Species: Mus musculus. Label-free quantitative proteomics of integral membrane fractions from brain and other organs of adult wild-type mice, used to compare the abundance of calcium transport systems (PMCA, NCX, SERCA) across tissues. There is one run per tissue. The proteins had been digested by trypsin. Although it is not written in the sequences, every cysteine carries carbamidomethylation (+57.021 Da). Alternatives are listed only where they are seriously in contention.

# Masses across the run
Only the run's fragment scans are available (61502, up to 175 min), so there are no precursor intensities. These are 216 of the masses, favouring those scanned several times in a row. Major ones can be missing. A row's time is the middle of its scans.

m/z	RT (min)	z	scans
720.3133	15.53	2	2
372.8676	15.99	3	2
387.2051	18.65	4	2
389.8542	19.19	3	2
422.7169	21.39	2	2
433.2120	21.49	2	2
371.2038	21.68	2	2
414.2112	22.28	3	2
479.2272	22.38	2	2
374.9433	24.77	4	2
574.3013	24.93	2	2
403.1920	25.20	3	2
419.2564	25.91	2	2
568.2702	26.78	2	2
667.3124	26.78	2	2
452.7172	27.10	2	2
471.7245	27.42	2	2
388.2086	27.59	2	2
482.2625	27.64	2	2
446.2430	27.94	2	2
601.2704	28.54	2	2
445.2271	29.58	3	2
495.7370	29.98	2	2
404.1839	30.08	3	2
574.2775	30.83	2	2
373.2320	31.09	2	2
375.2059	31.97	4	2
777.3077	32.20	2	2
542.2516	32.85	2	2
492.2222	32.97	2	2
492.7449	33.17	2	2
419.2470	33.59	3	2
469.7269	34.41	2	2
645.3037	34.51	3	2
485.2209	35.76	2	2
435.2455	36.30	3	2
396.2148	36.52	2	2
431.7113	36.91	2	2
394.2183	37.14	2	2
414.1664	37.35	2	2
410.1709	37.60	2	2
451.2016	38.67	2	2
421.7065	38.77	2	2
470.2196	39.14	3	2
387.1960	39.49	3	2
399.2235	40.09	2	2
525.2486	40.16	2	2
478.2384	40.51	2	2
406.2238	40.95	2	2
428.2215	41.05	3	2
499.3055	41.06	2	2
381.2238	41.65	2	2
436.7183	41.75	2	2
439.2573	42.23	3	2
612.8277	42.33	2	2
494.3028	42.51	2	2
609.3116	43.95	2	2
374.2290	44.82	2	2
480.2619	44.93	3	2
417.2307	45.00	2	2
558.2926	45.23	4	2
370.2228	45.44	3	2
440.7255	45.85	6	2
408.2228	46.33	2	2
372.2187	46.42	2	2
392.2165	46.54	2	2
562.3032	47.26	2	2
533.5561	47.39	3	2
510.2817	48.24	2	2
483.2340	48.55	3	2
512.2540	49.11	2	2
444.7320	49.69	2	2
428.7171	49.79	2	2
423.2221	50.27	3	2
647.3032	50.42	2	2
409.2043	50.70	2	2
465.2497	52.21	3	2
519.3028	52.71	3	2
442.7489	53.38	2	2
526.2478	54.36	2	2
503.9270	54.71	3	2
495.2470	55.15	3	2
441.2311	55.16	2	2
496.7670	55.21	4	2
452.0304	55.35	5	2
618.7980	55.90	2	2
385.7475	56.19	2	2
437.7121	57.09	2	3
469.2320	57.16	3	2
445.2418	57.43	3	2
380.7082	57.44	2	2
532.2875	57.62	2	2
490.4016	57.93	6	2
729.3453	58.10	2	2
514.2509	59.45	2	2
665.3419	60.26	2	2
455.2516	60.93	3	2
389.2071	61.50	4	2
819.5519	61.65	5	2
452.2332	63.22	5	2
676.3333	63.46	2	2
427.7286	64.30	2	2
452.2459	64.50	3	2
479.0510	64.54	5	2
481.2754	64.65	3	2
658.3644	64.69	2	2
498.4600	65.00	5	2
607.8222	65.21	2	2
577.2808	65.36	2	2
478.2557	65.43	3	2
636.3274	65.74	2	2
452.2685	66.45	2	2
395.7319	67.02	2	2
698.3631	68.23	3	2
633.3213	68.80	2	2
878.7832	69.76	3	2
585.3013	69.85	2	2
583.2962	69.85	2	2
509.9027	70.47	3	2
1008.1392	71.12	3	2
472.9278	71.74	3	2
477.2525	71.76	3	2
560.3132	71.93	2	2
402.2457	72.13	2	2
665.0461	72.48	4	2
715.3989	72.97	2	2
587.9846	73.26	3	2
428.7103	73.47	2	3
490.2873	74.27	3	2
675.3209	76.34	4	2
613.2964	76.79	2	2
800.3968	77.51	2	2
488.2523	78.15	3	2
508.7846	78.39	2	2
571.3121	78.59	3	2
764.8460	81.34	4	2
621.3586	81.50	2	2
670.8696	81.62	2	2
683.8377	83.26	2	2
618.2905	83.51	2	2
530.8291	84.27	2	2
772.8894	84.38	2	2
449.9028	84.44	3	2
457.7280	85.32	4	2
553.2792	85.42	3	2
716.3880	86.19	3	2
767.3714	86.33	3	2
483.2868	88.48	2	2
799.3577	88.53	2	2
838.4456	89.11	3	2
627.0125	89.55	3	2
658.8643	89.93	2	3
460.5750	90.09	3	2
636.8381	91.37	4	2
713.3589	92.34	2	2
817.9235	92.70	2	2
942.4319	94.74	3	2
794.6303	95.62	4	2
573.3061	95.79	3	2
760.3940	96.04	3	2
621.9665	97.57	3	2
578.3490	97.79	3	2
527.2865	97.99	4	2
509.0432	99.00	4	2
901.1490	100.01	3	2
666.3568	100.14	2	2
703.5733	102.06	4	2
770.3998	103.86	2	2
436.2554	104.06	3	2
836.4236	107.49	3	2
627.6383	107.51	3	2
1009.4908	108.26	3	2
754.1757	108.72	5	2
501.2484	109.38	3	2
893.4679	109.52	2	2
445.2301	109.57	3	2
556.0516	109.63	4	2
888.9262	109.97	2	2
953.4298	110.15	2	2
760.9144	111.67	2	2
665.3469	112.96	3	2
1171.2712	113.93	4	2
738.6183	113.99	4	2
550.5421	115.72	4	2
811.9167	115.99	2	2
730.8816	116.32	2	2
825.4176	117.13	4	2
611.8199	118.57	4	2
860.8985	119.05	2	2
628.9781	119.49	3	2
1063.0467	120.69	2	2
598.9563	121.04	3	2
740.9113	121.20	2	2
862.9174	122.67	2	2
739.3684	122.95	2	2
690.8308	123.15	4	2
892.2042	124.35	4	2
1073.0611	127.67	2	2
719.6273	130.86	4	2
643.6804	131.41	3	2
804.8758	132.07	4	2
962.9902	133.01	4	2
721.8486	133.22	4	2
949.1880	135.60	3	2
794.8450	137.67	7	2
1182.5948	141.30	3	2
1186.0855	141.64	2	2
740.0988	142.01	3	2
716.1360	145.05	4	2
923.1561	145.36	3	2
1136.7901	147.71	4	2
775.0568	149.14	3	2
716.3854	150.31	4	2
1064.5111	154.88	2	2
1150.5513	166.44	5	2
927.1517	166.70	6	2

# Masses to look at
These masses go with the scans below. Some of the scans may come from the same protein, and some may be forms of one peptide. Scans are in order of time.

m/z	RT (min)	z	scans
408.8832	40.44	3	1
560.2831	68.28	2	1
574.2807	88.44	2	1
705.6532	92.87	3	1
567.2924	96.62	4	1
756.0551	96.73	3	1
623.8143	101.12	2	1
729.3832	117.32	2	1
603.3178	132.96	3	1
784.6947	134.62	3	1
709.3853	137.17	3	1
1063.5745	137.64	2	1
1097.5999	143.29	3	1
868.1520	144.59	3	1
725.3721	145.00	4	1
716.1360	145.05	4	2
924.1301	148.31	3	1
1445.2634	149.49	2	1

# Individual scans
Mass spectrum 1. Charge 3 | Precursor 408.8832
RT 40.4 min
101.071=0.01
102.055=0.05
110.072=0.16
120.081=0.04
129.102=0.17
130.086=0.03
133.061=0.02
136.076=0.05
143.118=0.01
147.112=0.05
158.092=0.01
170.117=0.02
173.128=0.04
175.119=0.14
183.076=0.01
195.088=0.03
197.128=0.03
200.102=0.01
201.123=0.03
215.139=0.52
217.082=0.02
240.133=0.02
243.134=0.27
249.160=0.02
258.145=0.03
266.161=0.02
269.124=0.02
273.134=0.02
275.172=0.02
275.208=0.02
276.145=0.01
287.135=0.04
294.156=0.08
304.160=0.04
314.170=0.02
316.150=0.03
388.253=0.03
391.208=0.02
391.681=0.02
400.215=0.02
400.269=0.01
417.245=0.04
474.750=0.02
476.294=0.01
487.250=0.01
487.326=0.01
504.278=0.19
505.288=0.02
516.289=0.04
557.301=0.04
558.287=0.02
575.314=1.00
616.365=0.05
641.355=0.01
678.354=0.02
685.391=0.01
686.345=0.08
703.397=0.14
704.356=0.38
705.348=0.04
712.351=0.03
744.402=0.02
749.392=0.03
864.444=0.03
Fragment matches: none made
Interpretation: none found

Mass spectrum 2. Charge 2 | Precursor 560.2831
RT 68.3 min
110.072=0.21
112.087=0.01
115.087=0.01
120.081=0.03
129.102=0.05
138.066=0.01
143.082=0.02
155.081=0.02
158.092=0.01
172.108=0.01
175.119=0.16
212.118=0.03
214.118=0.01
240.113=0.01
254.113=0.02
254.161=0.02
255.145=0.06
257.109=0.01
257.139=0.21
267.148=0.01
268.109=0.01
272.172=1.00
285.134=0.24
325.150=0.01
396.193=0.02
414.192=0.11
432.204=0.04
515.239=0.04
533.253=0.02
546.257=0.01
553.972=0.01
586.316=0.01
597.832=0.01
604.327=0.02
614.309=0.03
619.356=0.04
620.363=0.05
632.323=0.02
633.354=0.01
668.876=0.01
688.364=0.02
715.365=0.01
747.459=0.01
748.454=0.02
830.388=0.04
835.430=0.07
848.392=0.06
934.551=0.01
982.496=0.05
Fragment matches:
ion	m/z
imm. H	110.07
imm. R-NH3	112.09
imm. F	120.08
y1-NH3	158.09
y1	175.12
y2-H2O	254.16
y2-NH3	255.15
a2	257.14
y2	272.17
b2	285.13
internal FFT	396.19
b3-H2O	414.19
b3	432.20
b4-H2O	515.24
b4	533.25
a5	604.33
b5-H2O	614.31
b5	632.32
y6	688.36
b6-H2O	715.37
b7-H2O	830.39
y7	835.43
b7	848.39
y8	982.50
Interpretation: HFFTVTDPR
Estimated confidence: 99%
From: Sideroflexin-3 (Sfxn3, Q91V61) (or a close relative)

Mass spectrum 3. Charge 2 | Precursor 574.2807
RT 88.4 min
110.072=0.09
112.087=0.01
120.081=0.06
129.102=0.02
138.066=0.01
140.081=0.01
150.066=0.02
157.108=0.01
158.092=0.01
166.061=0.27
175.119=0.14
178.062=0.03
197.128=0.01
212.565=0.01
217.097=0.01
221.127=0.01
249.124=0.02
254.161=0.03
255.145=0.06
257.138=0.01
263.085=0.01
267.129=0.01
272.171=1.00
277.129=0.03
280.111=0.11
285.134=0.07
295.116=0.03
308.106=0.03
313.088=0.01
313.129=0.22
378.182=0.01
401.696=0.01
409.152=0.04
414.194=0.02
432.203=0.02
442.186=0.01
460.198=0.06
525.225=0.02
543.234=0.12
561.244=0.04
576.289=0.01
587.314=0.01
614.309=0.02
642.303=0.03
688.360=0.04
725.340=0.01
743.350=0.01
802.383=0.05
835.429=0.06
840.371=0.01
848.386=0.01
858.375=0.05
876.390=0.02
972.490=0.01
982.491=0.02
Against scan 2, the neutral mass is about 28.00 Da heavier. Recurring here: scan 2's y1, y2, y6, y7 and y8. Moved by the same mass: that scan's b2 to 313.13, b3 to 460.20, b4 to 561.24, b7 to 876.39.
Fragment matches:
ion	m/z
imm. H	110.07
imm. R-NH3	112.09
imm. F	120.08
a1	138.07
y1-H2O	157.11
y1-NH3	158.09
b1	166.06
y1	175.12
internal FT-CO	221.13
internal FT	249.12
y2-H2O	254.16
y2-NH3	255.15
y2	272.17
a2	285.13
b2-H2O	295.12
b2	313.13
a3	432.20
b3-H2O	442.19
b3	460.20
b4-H2O	543.23
b4	561.24
y5	587.31
b5-H2O	642.30
y6	688.36
b6-H2O	743.35
y7	835.43
b7-H2O	858.38
b7	876.39
y8	982.49
Interpretation: [+27.9949]-HFFTVTDPR
Estimated confidence: 90%
From: Sideroflexin-3 (Sfxn3, Q91V61) (or a close relative)

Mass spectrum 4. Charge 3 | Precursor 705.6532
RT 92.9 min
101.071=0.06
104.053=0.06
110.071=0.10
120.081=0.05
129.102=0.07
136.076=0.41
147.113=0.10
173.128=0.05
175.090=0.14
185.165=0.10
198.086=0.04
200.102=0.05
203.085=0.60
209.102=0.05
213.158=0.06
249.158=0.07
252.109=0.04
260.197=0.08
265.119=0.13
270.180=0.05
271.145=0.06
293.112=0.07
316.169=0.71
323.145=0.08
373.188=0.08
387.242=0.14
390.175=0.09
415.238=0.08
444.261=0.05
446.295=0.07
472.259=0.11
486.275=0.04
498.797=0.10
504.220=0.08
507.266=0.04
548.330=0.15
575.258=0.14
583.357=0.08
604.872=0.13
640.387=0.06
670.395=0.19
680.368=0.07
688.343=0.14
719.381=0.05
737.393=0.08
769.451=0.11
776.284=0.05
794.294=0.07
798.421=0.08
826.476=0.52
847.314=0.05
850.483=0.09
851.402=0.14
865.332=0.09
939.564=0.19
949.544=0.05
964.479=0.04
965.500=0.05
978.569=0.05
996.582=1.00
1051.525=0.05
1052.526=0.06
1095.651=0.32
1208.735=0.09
Fragment matches:
ion	m/z
imm. Q	101.07
imm. H	110.07
imm. Y	136.08
internal GAA	200.10
a2	265.12
b2	293.11
internal ANH	323.15
y3	390.18
y4	504.22
y5	575.26
y6	688.34
b9-H2O	776.28
b9	794.29
b10-H2O	847.31
y7	851.40
b10	865.33
y8	964.48
y9	1051.53
y9 13C	1052.53
Interpretation: YEGSGDGGAAAQSLYIANHAY
Estimated confidence: 99%
From: Fructose-bisphosphate aldolase C (Aldoc, P05063)
Likely interfering peptide: MALVGLGVSHSVLK/2 at m/z 705.91, with y1 147.11, b2 203.09, y2 260.20, b3 316.17, b4 415.24, y4 446.30, b5 472.26, y5 583.36, y7 769.45, y8 826.48, y9 939.56, y10 996.58, y11 1095.65, y12 1208.74

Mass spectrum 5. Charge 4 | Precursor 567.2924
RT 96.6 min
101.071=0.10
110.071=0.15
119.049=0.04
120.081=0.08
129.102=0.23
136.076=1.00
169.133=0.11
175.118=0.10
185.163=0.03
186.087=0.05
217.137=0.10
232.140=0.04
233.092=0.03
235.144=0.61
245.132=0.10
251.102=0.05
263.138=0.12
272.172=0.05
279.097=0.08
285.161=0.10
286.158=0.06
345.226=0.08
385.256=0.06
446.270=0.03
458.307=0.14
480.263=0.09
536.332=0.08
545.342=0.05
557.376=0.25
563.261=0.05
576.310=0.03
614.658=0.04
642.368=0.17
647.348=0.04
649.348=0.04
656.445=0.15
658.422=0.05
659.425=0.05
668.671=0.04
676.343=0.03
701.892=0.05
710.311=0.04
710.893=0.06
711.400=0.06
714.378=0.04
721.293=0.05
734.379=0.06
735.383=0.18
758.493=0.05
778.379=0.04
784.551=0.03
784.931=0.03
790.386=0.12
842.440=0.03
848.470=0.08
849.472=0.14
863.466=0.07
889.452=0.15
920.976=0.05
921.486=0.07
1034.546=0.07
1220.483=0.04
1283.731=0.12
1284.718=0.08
Fragment matches:
ion	m/z
imm. H	110.07
imm. F	120.08
imm. Y	136.08
y1	175.12
y2	232.14
a2	235.14
b2-H2O	245.13
internal YD-CO	251.10
b2	263.14
internal YD	279.10
y3	345.23
y4	458.31
y10++	536.33
y5	557.38
y12++	642.37
y6	656.45
y18+++	668.67
y13-H2O++	701.89
y13++	710.89
y13++ 13C	711.40
y16++	863.47
y17++	920.98
y17++ 13C	921.49
y12	1283.73
Interpretation: YVYDSAFHPDTGEKVVLIGR
Estimated confidence: 99%
From: Sideroflexin-3 (Sfxn3, Q91V61)

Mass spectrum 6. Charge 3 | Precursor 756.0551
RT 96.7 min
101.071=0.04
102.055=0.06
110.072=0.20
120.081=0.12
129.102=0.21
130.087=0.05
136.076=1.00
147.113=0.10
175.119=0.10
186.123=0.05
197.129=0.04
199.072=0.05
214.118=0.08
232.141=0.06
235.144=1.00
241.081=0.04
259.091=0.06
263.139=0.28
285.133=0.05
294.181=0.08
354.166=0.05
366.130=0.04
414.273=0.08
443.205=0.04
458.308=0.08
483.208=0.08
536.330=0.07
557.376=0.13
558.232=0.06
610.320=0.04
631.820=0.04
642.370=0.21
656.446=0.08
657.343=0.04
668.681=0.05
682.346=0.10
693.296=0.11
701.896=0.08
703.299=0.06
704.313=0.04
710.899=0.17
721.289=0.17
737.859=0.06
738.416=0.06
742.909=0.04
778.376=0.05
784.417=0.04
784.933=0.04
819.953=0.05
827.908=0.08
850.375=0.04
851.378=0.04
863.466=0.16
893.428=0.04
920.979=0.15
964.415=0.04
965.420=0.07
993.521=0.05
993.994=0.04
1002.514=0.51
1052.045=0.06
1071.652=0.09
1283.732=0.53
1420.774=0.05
The same neutral mass as scan 5, in a different charge state and at about the same time. Shared peaks include that scan's y6, y10++, y12, y12++, y13++, y16++, y17++ and y18+++.
Fragment matches:
ion	m/z
imm. E	102.06
imm. H	110.07
imm. F	120.08
imm. Y	136.08
y1	175.12
y2	232.14
a2	235.14
b2	263.14
internal FH	285.13
internal YDS	366.13
internal SAFH	443.21
y4	458.31
b8-H2O++	483.21
y10++	536.33
y5	557.38
y12++	642.37
y6	656.45
y18+++	668.68
y13-H2O++	701.90
y13++	710.90
y15++	819.95
y16++	863.47
y17++	920.98
b8-H2O	965.42
y18-NH3++	993.99
y18++	1002.51
y19++	1052.05
y10	1071.65
y12	1283.73
Interpretation: YVYDSAFHPDTGEKVVLIGR
Estimated confidence: 99%
From: Sideroflexin-3 (Sfxn3, Q91V61)

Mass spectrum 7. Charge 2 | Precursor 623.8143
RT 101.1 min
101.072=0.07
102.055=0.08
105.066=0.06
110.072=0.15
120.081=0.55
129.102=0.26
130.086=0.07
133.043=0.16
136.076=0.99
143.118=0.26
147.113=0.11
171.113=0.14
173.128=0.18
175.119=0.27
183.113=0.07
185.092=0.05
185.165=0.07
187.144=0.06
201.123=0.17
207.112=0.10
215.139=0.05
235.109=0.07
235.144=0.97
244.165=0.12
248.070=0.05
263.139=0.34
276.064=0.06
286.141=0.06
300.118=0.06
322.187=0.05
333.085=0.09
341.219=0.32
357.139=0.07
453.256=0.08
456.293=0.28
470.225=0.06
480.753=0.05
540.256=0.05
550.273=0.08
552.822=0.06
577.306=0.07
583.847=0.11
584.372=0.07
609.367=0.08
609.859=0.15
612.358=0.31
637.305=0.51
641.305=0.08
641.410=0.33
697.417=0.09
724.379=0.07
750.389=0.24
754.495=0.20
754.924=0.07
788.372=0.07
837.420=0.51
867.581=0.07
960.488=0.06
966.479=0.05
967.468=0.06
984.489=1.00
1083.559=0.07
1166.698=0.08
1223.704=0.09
Fragment matches:
ion	m/z
imm. F	120.08
imm. Y	136.08
internal SI-CO	173.13
y1	175.12
internal SI-H2O	183.11
internal SI	201.12
internal FS-CO	207.11
internal FS	235.11
a2	235.14
b2	263.14
y2	322.19
y4	550.27
y5	637.31
y6	750.39
y7	837.42
y8-H2O	966.48
y8-NH3	967.47
y8	984.49
y9	1083.56
Interpretation: YVFSISNNFR
Estimated confidence: 99%
From: Alpha-N-acetylneuraminate alpha-2,8-sialyltransferase ST8SIA3 (St8sia3, Q64689)

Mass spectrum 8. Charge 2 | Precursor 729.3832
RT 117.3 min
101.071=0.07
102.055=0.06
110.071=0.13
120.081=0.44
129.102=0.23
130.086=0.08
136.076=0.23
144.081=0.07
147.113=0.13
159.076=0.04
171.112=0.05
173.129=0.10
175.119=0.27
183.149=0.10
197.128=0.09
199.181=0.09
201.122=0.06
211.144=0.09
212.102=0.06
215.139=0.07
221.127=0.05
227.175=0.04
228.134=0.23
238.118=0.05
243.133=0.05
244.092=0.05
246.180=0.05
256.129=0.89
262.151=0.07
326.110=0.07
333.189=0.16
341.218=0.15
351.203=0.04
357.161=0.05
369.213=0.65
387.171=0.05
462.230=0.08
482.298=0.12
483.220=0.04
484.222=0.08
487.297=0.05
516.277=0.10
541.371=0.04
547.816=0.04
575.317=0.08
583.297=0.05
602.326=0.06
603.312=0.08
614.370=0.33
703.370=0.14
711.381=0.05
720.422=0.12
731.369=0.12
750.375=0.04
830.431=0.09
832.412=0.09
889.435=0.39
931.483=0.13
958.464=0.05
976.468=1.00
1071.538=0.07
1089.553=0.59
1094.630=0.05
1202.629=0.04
Fragment matches:
ion	m/z
imm. Q	101.07
imm. E	102.06
internal AS	159.08
internal LS-CO	173.13
y1	175.12
internal LL-CO	199.18
internal LS	201.12
internal LE-CO	215.14
internal LL	227.18
a2	228.13
b2-H2O	238.12
internal LE	243.13
b2	256.13
y2	262.15
y3	333.19
a3	341.22
b3-H2O	351.20
b3	369.21
y4	462.23
b4	482.30
y5	575.32
y6	703.37
y7	832.41
y8	889.44
y9-H2O	958.46
y9	976.47
y10-H2O	1071.54
y10	1089.55
y11	1202.63
Interpretation: [+27.9949]-NLLLSGEQLEASR
Estimated confidence: 80%
From: Sideroflexin-3 (Sfxn3, Q91V61), if the peptide is right

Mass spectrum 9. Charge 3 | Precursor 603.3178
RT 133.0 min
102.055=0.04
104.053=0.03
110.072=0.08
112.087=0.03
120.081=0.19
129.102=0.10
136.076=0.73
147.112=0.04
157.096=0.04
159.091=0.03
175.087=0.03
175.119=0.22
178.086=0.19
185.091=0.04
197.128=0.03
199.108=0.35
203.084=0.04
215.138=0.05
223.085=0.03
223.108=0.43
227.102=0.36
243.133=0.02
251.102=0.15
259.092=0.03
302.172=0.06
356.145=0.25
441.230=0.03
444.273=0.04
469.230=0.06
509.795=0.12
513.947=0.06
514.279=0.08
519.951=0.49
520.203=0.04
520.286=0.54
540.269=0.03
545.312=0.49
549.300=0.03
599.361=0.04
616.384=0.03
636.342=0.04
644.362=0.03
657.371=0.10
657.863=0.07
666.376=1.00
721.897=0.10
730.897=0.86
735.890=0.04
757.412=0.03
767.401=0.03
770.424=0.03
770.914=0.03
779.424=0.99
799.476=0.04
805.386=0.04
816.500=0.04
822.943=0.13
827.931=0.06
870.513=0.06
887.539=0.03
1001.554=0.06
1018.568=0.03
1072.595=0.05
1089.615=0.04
Fragment matches:
ion	m/z
imm. E	102.06
imm. M	104.05
imm. R-NH3	112.09
imm. Y	136.08
internal SP-CO	157.10
y1	175.12
internal SP	185.09
internal PE-CO	199.11
internal AM	203.08
internal EI-CO	215.14
a2	223.11
internal PE	227.10
internal EI	243.13
b2	251.10
internal EE	259.09
internal TVT	302.17
internal PEE	356.15
y8++	444.27
internal PEEI	469.23
y9++	509.80
y14+++	519.95
y14+++ 13C	520.29
internal PEEIA	540.27
y10++	545.31
y5-NH3	599.36
y5	616.38
y12-H2O++	657.37
y12-NH3++	657.86
y12++	666.38
y13-H2O++	721.90
y13++	730.90
y14-H2O++	770.42
y14-NH3++	770.91
y14++	779.42
y7-NH3	799.48
y7	816.50
y15++	822.94
y8-NH3	870.51
y8	887.54
y9-NH3	1001.55
y10-NH3	1072.60
y10	1089.62
Interpretation: YSPEEIAMATVTALRR
Estimated confidence: 99%
From: Fructose-bisphosphate aldolase C (Aldoc, P05063)

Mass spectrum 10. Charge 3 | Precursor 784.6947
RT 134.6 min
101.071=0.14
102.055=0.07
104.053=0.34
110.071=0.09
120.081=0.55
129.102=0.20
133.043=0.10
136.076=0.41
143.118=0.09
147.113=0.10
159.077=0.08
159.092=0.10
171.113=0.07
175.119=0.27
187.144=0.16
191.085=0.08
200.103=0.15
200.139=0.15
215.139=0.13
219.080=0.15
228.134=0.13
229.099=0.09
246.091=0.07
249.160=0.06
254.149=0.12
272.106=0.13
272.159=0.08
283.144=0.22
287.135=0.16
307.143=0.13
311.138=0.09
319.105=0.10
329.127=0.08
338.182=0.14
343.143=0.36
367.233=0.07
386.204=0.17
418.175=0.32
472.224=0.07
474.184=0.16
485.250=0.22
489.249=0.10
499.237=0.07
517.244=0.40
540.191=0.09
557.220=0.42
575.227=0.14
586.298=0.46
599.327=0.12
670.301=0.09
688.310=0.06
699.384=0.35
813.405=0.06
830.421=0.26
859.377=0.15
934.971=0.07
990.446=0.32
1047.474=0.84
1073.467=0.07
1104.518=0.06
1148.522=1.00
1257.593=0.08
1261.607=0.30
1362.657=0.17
Fragment matches:
ion	m/z
imm. Q	101.07
imm. M	104.05
imm. F	120.08
imm. C(cam)	133.04
imm. Y	136.08
internal SA	159.08
y1	175.12
internal TI-CO	187.14
a2	191.09
internal AQ	200.10
internal QV-CO	200.14
internal TI	215.14
b2	219.08
internal QV	228.13
internal PM	229.10
internal MN	246.09
internal ITG-H2O	254.15
b3-H2O	272.11
internal ITG	272.16
internal FY-CO	283.14
internal SAQ	287.14
internal FY	311.14
internal TGC	319.11
y2	338.18
internal PMN	343.14
internal SAQV	386.20
b4	418.18
internal PMNM	474.18
y3	485.25
a5	489.25
b5-H2O	499.24
b5	517.24
internal PMNMT	575.23
y4	586.30
internal PMNMTI	688.31
y5	699.38
y6	830.42
b8	859.38
y7	990.45
y8	1047.47
b10-H2O	1073.47
y9	1148.52
y10	1261.61
y11	1362.66
Interpretation: MSAQVPMNMTITGCMLTFYR
Estimated confidence: 99%
From: Sideroflexin-3 (Sfxn3, Q91V61)

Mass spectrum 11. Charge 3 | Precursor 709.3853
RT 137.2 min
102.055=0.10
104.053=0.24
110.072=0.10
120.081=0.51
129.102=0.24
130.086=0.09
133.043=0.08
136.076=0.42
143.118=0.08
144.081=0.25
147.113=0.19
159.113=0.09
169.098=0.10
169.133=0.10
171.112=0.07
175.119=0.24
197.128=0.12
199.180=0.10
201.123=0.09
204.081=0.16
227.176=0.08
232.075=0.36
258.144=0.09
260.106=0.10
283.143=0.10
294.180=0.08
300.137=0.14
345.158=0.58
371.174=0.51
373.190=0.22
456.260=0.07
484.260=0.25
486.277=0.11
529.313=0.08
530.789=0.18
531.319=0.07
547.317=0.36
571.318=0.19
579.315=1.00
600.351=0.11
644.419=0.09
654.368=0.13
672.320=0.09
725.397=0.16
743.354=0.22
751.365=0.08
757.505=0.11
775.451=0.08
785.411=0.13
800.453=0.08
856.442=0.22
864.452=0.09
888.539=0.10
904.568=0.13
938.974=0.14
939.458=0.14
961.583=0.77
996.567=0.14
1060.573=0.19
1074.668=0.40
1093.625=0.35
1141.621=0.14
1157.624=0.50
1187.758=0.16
Fragment matches:
ion	m/z
imm. E	102.06
imm. M	104.05
y1-H2O	129.10
y1-NH3	130.09
a2	143.12
y1	147.11
b2	171.11
y2-H2O	258.14
internal GMA	260.11
internal PPV	294.18
internal PAM	300.14
internal PAMA	371.17
b4	373.19
internal PAMAI	484.26
b5	486.28
y9++	530.79
y10-CH4SO++	547.32
y10++	579.32
b7	654.37
y6	751.37
b8	785.41
y7-CH4SO	800.45
b9	856.44
y7	864.45
y9-CH4SO	996.57
y9	1060.57
y10-CH4SO	1093.63
y10	1157.62
Interpretation: IGMAIPAMAIPPVIM[+15.9949]NTLEK
Estimated confidence: 99%
From: Sideroflexin-3 (Sfxn3, Q91V61)

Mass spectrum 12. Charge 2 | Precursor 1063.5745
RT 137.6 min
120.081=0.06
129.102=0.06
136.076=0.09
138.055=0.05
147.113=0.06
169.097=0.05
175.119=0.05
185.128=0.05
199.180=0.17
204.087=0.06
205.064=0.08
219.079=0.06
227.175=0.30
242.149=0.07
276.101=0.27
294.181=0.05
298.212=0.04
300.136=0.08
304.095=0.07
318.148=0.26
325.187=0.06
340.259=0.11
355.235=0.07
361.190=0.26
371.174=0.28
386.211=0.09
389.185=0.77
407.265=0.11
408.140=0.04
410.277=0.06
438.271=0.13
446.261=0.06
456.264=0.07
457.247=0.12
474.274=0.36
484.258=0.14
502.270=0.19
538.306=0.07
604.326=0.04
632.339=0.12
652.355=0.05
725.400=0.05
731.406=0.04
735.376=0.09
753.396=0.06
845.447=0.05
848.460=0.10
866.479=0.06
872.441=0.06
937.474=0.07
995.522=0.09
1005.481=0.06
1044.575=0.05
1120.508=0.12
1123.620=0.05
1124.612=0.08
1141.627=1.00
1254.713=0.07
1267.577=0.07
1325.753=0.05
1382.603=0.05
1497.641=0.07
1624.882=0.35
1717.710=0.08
Fragment matches:
ion	m/z
y1-H2O	129.10
y1	147.11
internal PA	169.10
internal AI	185.13
internal GM[+15.9949]	205.06
internal M[+15.9949]A	219.08
internal GM[+15.9949]A	276.10
internal PPV	294.18
b3-H2O	300.14
b3	318.15
b4-CH4SO	325.19
a4	361.19
b4-H2O	371.17
b4	389.19
internal IPPV	407.27
b5-CH4SO	438.27
a5	474.27
b5-H2O	484.26
b5	502.27
internal PPVIM	538.31
y5	604.33
b7-H2O	652.36
y6	735.38
y7	848.46
b9	872.44
y9	1044.58
y10-H2O	1123.62
y10-NH3	1124.61
y10	1141.63
y11	1254.71
y12	1325.75
y15	1624.88
Interpretation: IGM[+15.9949]AIPAMAIPPVIMNTLEK
Estimated confidence: 99%
From: Sideroflexin-3 (Sfxn3, Q91V61)

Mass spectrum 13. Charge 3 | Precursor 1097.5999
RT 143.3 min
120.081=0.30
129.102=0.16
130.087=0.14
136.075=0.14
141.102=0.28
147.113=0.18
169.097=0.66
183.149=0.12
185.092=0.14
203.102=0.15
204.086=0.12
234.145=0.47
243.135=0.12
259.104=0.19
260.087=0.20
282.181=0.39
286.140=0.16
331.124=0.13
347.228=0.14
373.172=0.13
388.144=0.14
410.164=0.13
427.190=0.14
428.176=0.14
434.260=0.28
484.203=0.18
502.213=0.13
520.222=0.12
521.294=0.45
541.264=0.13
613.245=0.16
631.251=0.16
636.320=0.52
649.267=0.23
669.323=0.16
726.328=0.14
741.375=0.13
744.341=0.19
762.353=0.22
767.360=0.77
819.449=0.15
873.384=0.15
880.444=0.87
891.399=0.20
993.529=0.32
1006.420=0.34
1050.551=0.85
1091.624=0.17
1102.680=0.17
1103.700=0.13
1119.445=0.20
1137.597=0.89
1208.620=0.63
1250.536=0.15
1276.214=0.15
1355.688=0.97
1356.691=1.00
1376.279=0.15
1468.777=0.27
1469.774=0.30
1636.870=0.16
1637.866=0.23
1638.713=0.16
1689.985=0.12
Fragment matches:
ion	m/z
y1-H2O	129.10
y1-NH3	130.09
imm. Y	136.08
y1	147.11
b3	260.09
b4	331.12
b5-H2O	410.16
b5	428.18
b6	541.26
b8	741.38
y11	1102.68
y18	1689.99
Interpretation: SGDAPITVQQLGTAYVSATTGAVATALGLKSLTK
Estimated confidence: 60%
From: Sideroflexin-3 (Sfxn3, Q91V61), if the peptide is right

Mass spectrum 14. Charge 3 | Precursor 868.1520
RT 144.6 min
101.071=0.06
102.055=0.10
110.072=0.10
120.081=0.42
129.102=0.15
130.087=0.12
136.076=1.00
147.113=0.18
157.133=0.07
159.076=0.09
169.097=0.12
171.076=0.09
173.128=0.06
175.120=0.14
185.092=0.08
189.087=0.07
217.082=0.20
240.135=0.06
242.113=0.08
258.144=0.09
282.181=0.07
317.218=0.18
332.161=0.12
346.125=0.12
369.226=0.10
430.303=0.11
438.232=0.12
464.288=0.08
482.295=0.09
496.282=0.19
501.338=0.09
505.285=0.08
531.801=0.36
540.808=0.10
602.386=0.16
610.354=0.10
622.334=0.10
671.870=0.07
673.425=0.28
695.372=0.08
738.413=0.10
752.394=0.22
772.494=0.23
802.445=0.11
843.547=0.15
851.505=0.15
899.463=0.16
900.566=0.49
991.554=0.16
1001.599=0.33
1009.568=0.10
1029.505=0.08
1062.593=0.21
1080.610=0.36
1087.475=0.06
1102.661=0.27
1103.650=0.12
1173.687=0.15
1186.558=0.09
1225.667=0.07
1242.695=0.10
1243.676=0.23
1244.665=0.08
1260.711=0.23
Fragment matches:
ion	m/z
imm. Q	101.07
y1-H2O	129.10
y1-NH3	130.09
imm. Y	136.08
y1	147.11
internal GT	159.08
b2	169.10
internal VSA-H2O	240.14
internal VSA	258.14
b3	282.18
y3	317.22
y4	430.30
b5-H2O	464.29
b5	482.30
y5	501.34
y6	602.39
b6	610.35
y7	673.43
b7	738.41
y8	772.49
b8	851.51
y10	900.57
b10-H2O	991.55
y11	1001.60
b10	1009.57
b11-H2O	1062.59
b11	1080.61
y12	1102.66
y13	1173.69
b12-H2O	1225.67
y14-H2O	1242.70
b12	1243.68
y14	1260.71
Interpretation: APITVQQLGTAYVSATTGAVATALGLK
Estimated confidence: 98%
From: Sideroflexin-3 (Sfxn3, Q91V61)

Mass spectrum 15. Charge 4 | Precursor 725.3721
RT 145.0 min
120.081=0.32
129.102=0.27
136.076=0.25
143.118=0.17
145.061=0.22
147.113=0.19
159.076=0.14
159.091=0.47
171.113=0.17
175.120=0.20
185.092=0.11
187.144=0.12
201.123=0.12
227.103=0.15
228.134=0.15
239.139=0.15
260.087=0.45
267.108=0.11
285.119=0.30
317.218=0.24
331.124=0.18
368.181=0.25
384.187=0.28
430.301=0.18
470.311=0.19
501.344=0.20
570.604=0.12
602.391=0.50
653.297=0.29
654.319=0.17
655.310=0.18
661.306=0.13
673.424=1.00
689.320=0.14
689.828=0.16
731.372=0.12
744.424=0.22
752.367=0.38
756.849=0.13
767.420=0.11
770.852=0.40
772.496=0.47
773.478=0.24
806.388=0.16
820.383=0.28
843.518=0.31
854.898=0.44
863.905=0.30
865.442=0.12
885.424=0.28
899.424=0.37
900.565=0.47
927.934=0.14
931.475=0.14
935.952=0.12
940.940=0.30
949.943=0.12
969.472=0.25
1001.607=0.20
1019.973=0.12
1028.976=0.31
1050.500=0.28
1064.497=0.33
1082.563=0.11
Fragment matches:
ion	m/z
imm. F	120.08
imm. Y	136.08
imm. W	159.09
y1	175.12
y6-NH3++	368.18
y5	653.30
y6	752.37
y7	865.44
Interpretation: KTPTVVFWQWVNQSFNAIVNYSNR
Estimated confidence: 60%
From: Sideroflexin-3 (Sfxn3, Q91V61), if the peptide is right

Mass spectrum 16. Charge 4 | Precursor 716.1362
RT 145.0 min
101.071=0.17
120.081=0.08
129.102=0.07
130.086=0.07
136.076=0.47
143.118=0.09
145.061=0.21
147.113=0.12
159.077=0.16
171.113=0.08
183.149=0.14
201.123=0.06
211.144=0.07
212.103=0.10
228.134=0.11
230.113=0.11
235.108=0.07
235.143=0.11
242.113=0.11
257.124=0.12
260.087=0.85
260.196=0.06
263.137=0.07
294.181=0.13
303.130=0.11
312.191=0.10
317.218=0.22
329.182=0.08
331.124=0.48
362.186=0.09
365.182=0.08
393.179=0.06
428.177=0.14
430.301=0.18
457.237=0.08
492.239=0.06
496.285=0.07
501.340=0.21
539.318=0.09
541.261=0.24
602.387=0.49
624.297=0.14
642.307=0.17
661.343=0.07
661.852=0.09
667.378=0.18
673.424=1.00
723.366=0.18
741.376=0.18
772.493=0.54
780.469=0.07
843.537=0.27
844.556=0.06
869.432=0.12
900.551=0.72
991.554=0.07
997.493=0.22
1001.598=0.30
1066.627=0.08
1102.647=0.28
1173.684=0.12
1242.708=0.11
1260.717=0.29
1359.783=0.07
Compared with scan 14, the neutral mass is about 259.08 Da heavier. Shared peaks include that scan's y6, y7, y8, y10, y11, y12, y13 and y14. Moved by the same mass: scan 14's b2 to 428.18 (b5 here), b3 to 541.26 (b6 here), b5 to 741.38 (b8 here), b6 to 869.43 (b9 here), b7 to 997.49 (b10 here).
Fragment matches:
ion	m/z
imm. Q	101.07
y1-H2O	129.10
y1-NH3	130.09
imm. Y	136.08
internal LG-CO	143.12
b2	145.06
y1	147.11
internal GT	159.08
internal LG	171.11
internal PI-CO	183.15
internal TV	201.12
internal PI	211.14
internal GTA-H2O	212.10
internal VQ	228.13
internal GTA	230.11
internal AY	235.11
internal YV-CO	235.14
internal QQ	257.12
b3	260.09
y2	260.20
internal YV	263.14
internal PIT-H2O	294.18
a4	303.13
internal PIT	312.19
y3	317.22
internal TVQ	329.18
b4	331.12
internal GTAY	393.18
b5	428.18
y4	430.30
internal TVQQ	457.24
y5	501.34
internal PITVQ	539.32
b6	541.26
y6	602.39
b7-H2O	624.30
b7	642.31
internal PITVQQ	667.38
y7	673.42
b8-H2O	723.37
b8	741.38
y8	772.49
y9	843.54
b9	869.43
y10	900.55
b10	997.49
y11	1001.60
y12	1102.65
y13	1173.68
y14-H2O	1242.71
y14	1260.72
y15	1359.78
Interpretation: SGDAPITVQQLGTAYVSATTGAVATALGLK
Estimated confidence: 99%
From: Sideroflexin-3 (Sfxn3, Q91V61)

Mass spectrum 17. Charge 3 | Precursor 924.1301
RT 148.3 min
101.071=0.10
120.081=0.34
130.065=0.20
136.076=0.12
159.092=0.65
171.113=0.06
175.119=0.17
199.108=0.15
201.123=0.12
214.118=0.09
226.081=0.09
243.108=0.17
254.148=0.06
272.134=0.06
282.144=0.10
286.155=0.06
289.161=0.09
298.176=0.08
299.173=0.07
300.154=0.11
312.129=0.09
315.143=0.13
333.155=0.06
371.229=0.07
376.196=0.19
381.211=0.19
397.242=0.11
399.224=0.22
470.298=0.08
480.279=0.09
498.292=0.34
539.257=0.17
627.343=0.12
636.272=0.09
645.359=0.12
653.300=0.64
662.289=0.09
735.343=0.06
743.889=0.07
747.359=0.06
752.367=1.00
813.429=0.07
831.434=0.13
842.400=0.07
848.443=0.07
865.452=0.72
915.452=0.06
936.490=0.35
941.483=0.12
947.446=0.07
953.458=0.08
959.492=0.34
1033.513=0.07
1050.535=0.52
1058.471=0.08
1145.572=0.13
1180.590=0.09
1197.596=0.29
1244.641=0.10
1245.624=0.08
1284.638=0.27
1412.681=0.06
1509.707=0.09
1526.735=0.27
Fragment matches:
ion	m/z
imm. Q	101.07
imm. F	120.08
imm. Y	136.08
imm. W	159.09
a2	171.11
y1	175.12
b2	199.11
internal TV	201.12
internal VN	214.12
internal NQ	243.11
y2-NH3	272.13
b3-H2O	282.14
internal WV	286.16
y2	289.16
internal PTV	298.18
internal NAI	299.17
b3	300.15
internal WQ	315.14
internal FNA	333.16
a4	371.23
y3	376.20
b4-H2O	381.21
internal PTVV	397.24
b4	399.22
a5	470.30
b5-H2O	480.28
b5	498.29
y4	539.26
b6-H2O	627.34
y5-NH3	636.27
b6	645.36
y5	653.30
y6-NH3	735.34
y6	752.37
b7-H2O	813.43
b7	831.43
y7	865.45
y8	936.49
b8-H2O	941.48
b8	959.49
y9-NH3	1033.51
y9	1050.54
b9	1145.57
y10-NH3	1180.59
y10	1197.60
b10	1244.64
y11	1284.64
y12	1412.68
y13-NH3	1509.71
y13	1526.74
Interpretation: TPTVVFWQWVNQSFNAIVNYSNR
Estimated confidence: 99%
From: Sideroflexin-3 (Sfxn3, Q91V61)

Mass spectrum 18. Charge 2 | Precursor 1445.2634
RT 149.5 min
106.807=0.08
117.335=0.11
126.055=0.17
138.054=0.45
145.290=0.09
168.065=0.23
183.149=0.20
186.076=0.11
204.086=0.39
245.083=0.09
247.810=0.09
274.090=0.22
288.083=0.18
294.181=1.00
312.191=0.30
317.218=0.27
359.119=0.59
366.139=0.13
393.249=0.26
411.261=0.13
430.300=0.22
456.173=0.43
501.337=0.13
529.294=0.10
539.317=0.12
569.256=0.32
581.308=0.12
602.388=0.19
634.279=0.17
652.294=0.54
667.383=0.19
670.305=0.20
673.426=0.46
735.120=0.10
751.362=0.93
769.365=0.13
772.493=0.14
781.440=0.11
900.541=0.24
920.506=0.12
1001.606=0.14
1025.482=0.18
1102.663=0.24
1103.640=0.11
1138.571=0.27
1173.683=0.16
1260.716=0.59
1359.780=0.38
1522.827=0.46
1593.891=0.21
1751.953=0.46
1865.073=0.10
Compared with scan 16, the neutral mass is about 28.00 Da heavier. The peaks in common include scan 16's y7, y8, y10, y11, y12, y13, y14 and y15. Shifted by that mass: that scan's b3 to 288.08, b4 to 359.12, b5 to 456.17, b6 to 569.26, b7 to 670.31.
Fragment matches:
ion	m/z
b3	288.08
internal PIT-H2O	294.18
internal PIT	312.19
y3	317.22
b4	359.12
internal PITV	411.26
y4	430.30
b5	456.17
y5	501.34
internal PITVQ	539.32
b6	569.26
y6	602.39
b7-H2O	652.29
b7	670.31
y7	673.43
b8-H2O	751.36
b8	769.37
y8	772.49
y10	900.54
y11	1001.61
b10	1025.48
y12	1102.66
b11	1138.57
y13	1173.68
y14	1260.72
y15	1359.78
y16	1522.83
y17	1593.89
y19	1751.95
Interpretation: [+27.9949]-SGDAPITVQQLGTAYVSATTGAVATALGLK
Estimated confidence: 90%
From: Sideroflexin-3 (Sfxn3, Q91V61)

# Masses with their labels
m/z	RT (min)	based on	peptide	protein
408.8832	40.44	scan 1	unlabelled	-
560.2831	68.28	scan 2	HFFTVTDPR	Sfxn3 (or a close relative)
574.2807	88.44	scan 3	[+27.9949]-HFFTVTDPR	Sfxn3 (or a close relative)
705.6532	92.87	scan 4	YEGSGDGGAAAQSLYIANHAY	Aldoc
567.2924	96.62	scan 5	YVYDSAFHPDTGEKVVLIGR	Sfxn3
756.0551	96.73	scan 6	YVYDSAFHPDTGEKVVLIGR	Sfxn3
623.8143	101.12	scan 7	YVFSISNNFR	St8sia3
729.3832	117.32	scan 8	[+27.9949]-NLLLSGEQLEASR (uncertain)	Sfxn3, if the peptide is right
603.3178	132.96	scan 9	YSPEEIAMATVTALRR	Aldoc
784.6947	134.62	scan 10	MSAQVPMNMTITGCMLTFYR	Sfxn3
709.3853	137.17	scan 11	IGMAIPAMAIPPVIM[+15.9949]NTLEK	Sfxn3
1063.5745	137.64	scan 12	IGM[+15.9949]AIPAMAIPPVIMNTLEK	Sfxn3
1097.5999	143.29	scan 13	SGDAPITVQQLGTAYVSATTGAVATALGLKSLTK (uncertain)	Sfxn3, if the peptide is right
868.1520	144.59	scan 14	APITVQQLGTAYVSATTGAVATALGLK	Sfxn3
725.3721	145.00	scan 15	KTPTVVFWQWVNQSFNAIVNYSNR (uncertain)	Sfxn3, if the peptide is right
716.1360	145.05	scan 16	SGDAPITVQQLGTAYVSATTGAVATALGLK	Sfxn3
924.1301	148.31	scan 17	TPTVVFWQWVNQSFNAIVNYSNR	Sfxn3
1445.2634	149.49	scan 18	[+27.9949]-SGDAPITVQQLGTAYVSATTGAVATALGLK	Sfxn3

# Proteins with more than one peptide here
- Scans 2, 3, 5, 6, 10, 11, 12, 14, 16, 17 and 18: 7 peptides of Sideroflexin-3 (Sfxn3, Q91V61). These scans cover residues 26-34, 72-111, 113-165 and 233-252 of its 321 residues. 1 of the peptides could also come from a close relative. Scans 8, 13 and 15 may belong here too.
- Scans 4 and 9: 2 peptides of Fructose-bisphosphate aldolase C (Aldoc, P05063). These scans cover residues 244-259 and 343-363 of its 363 residues.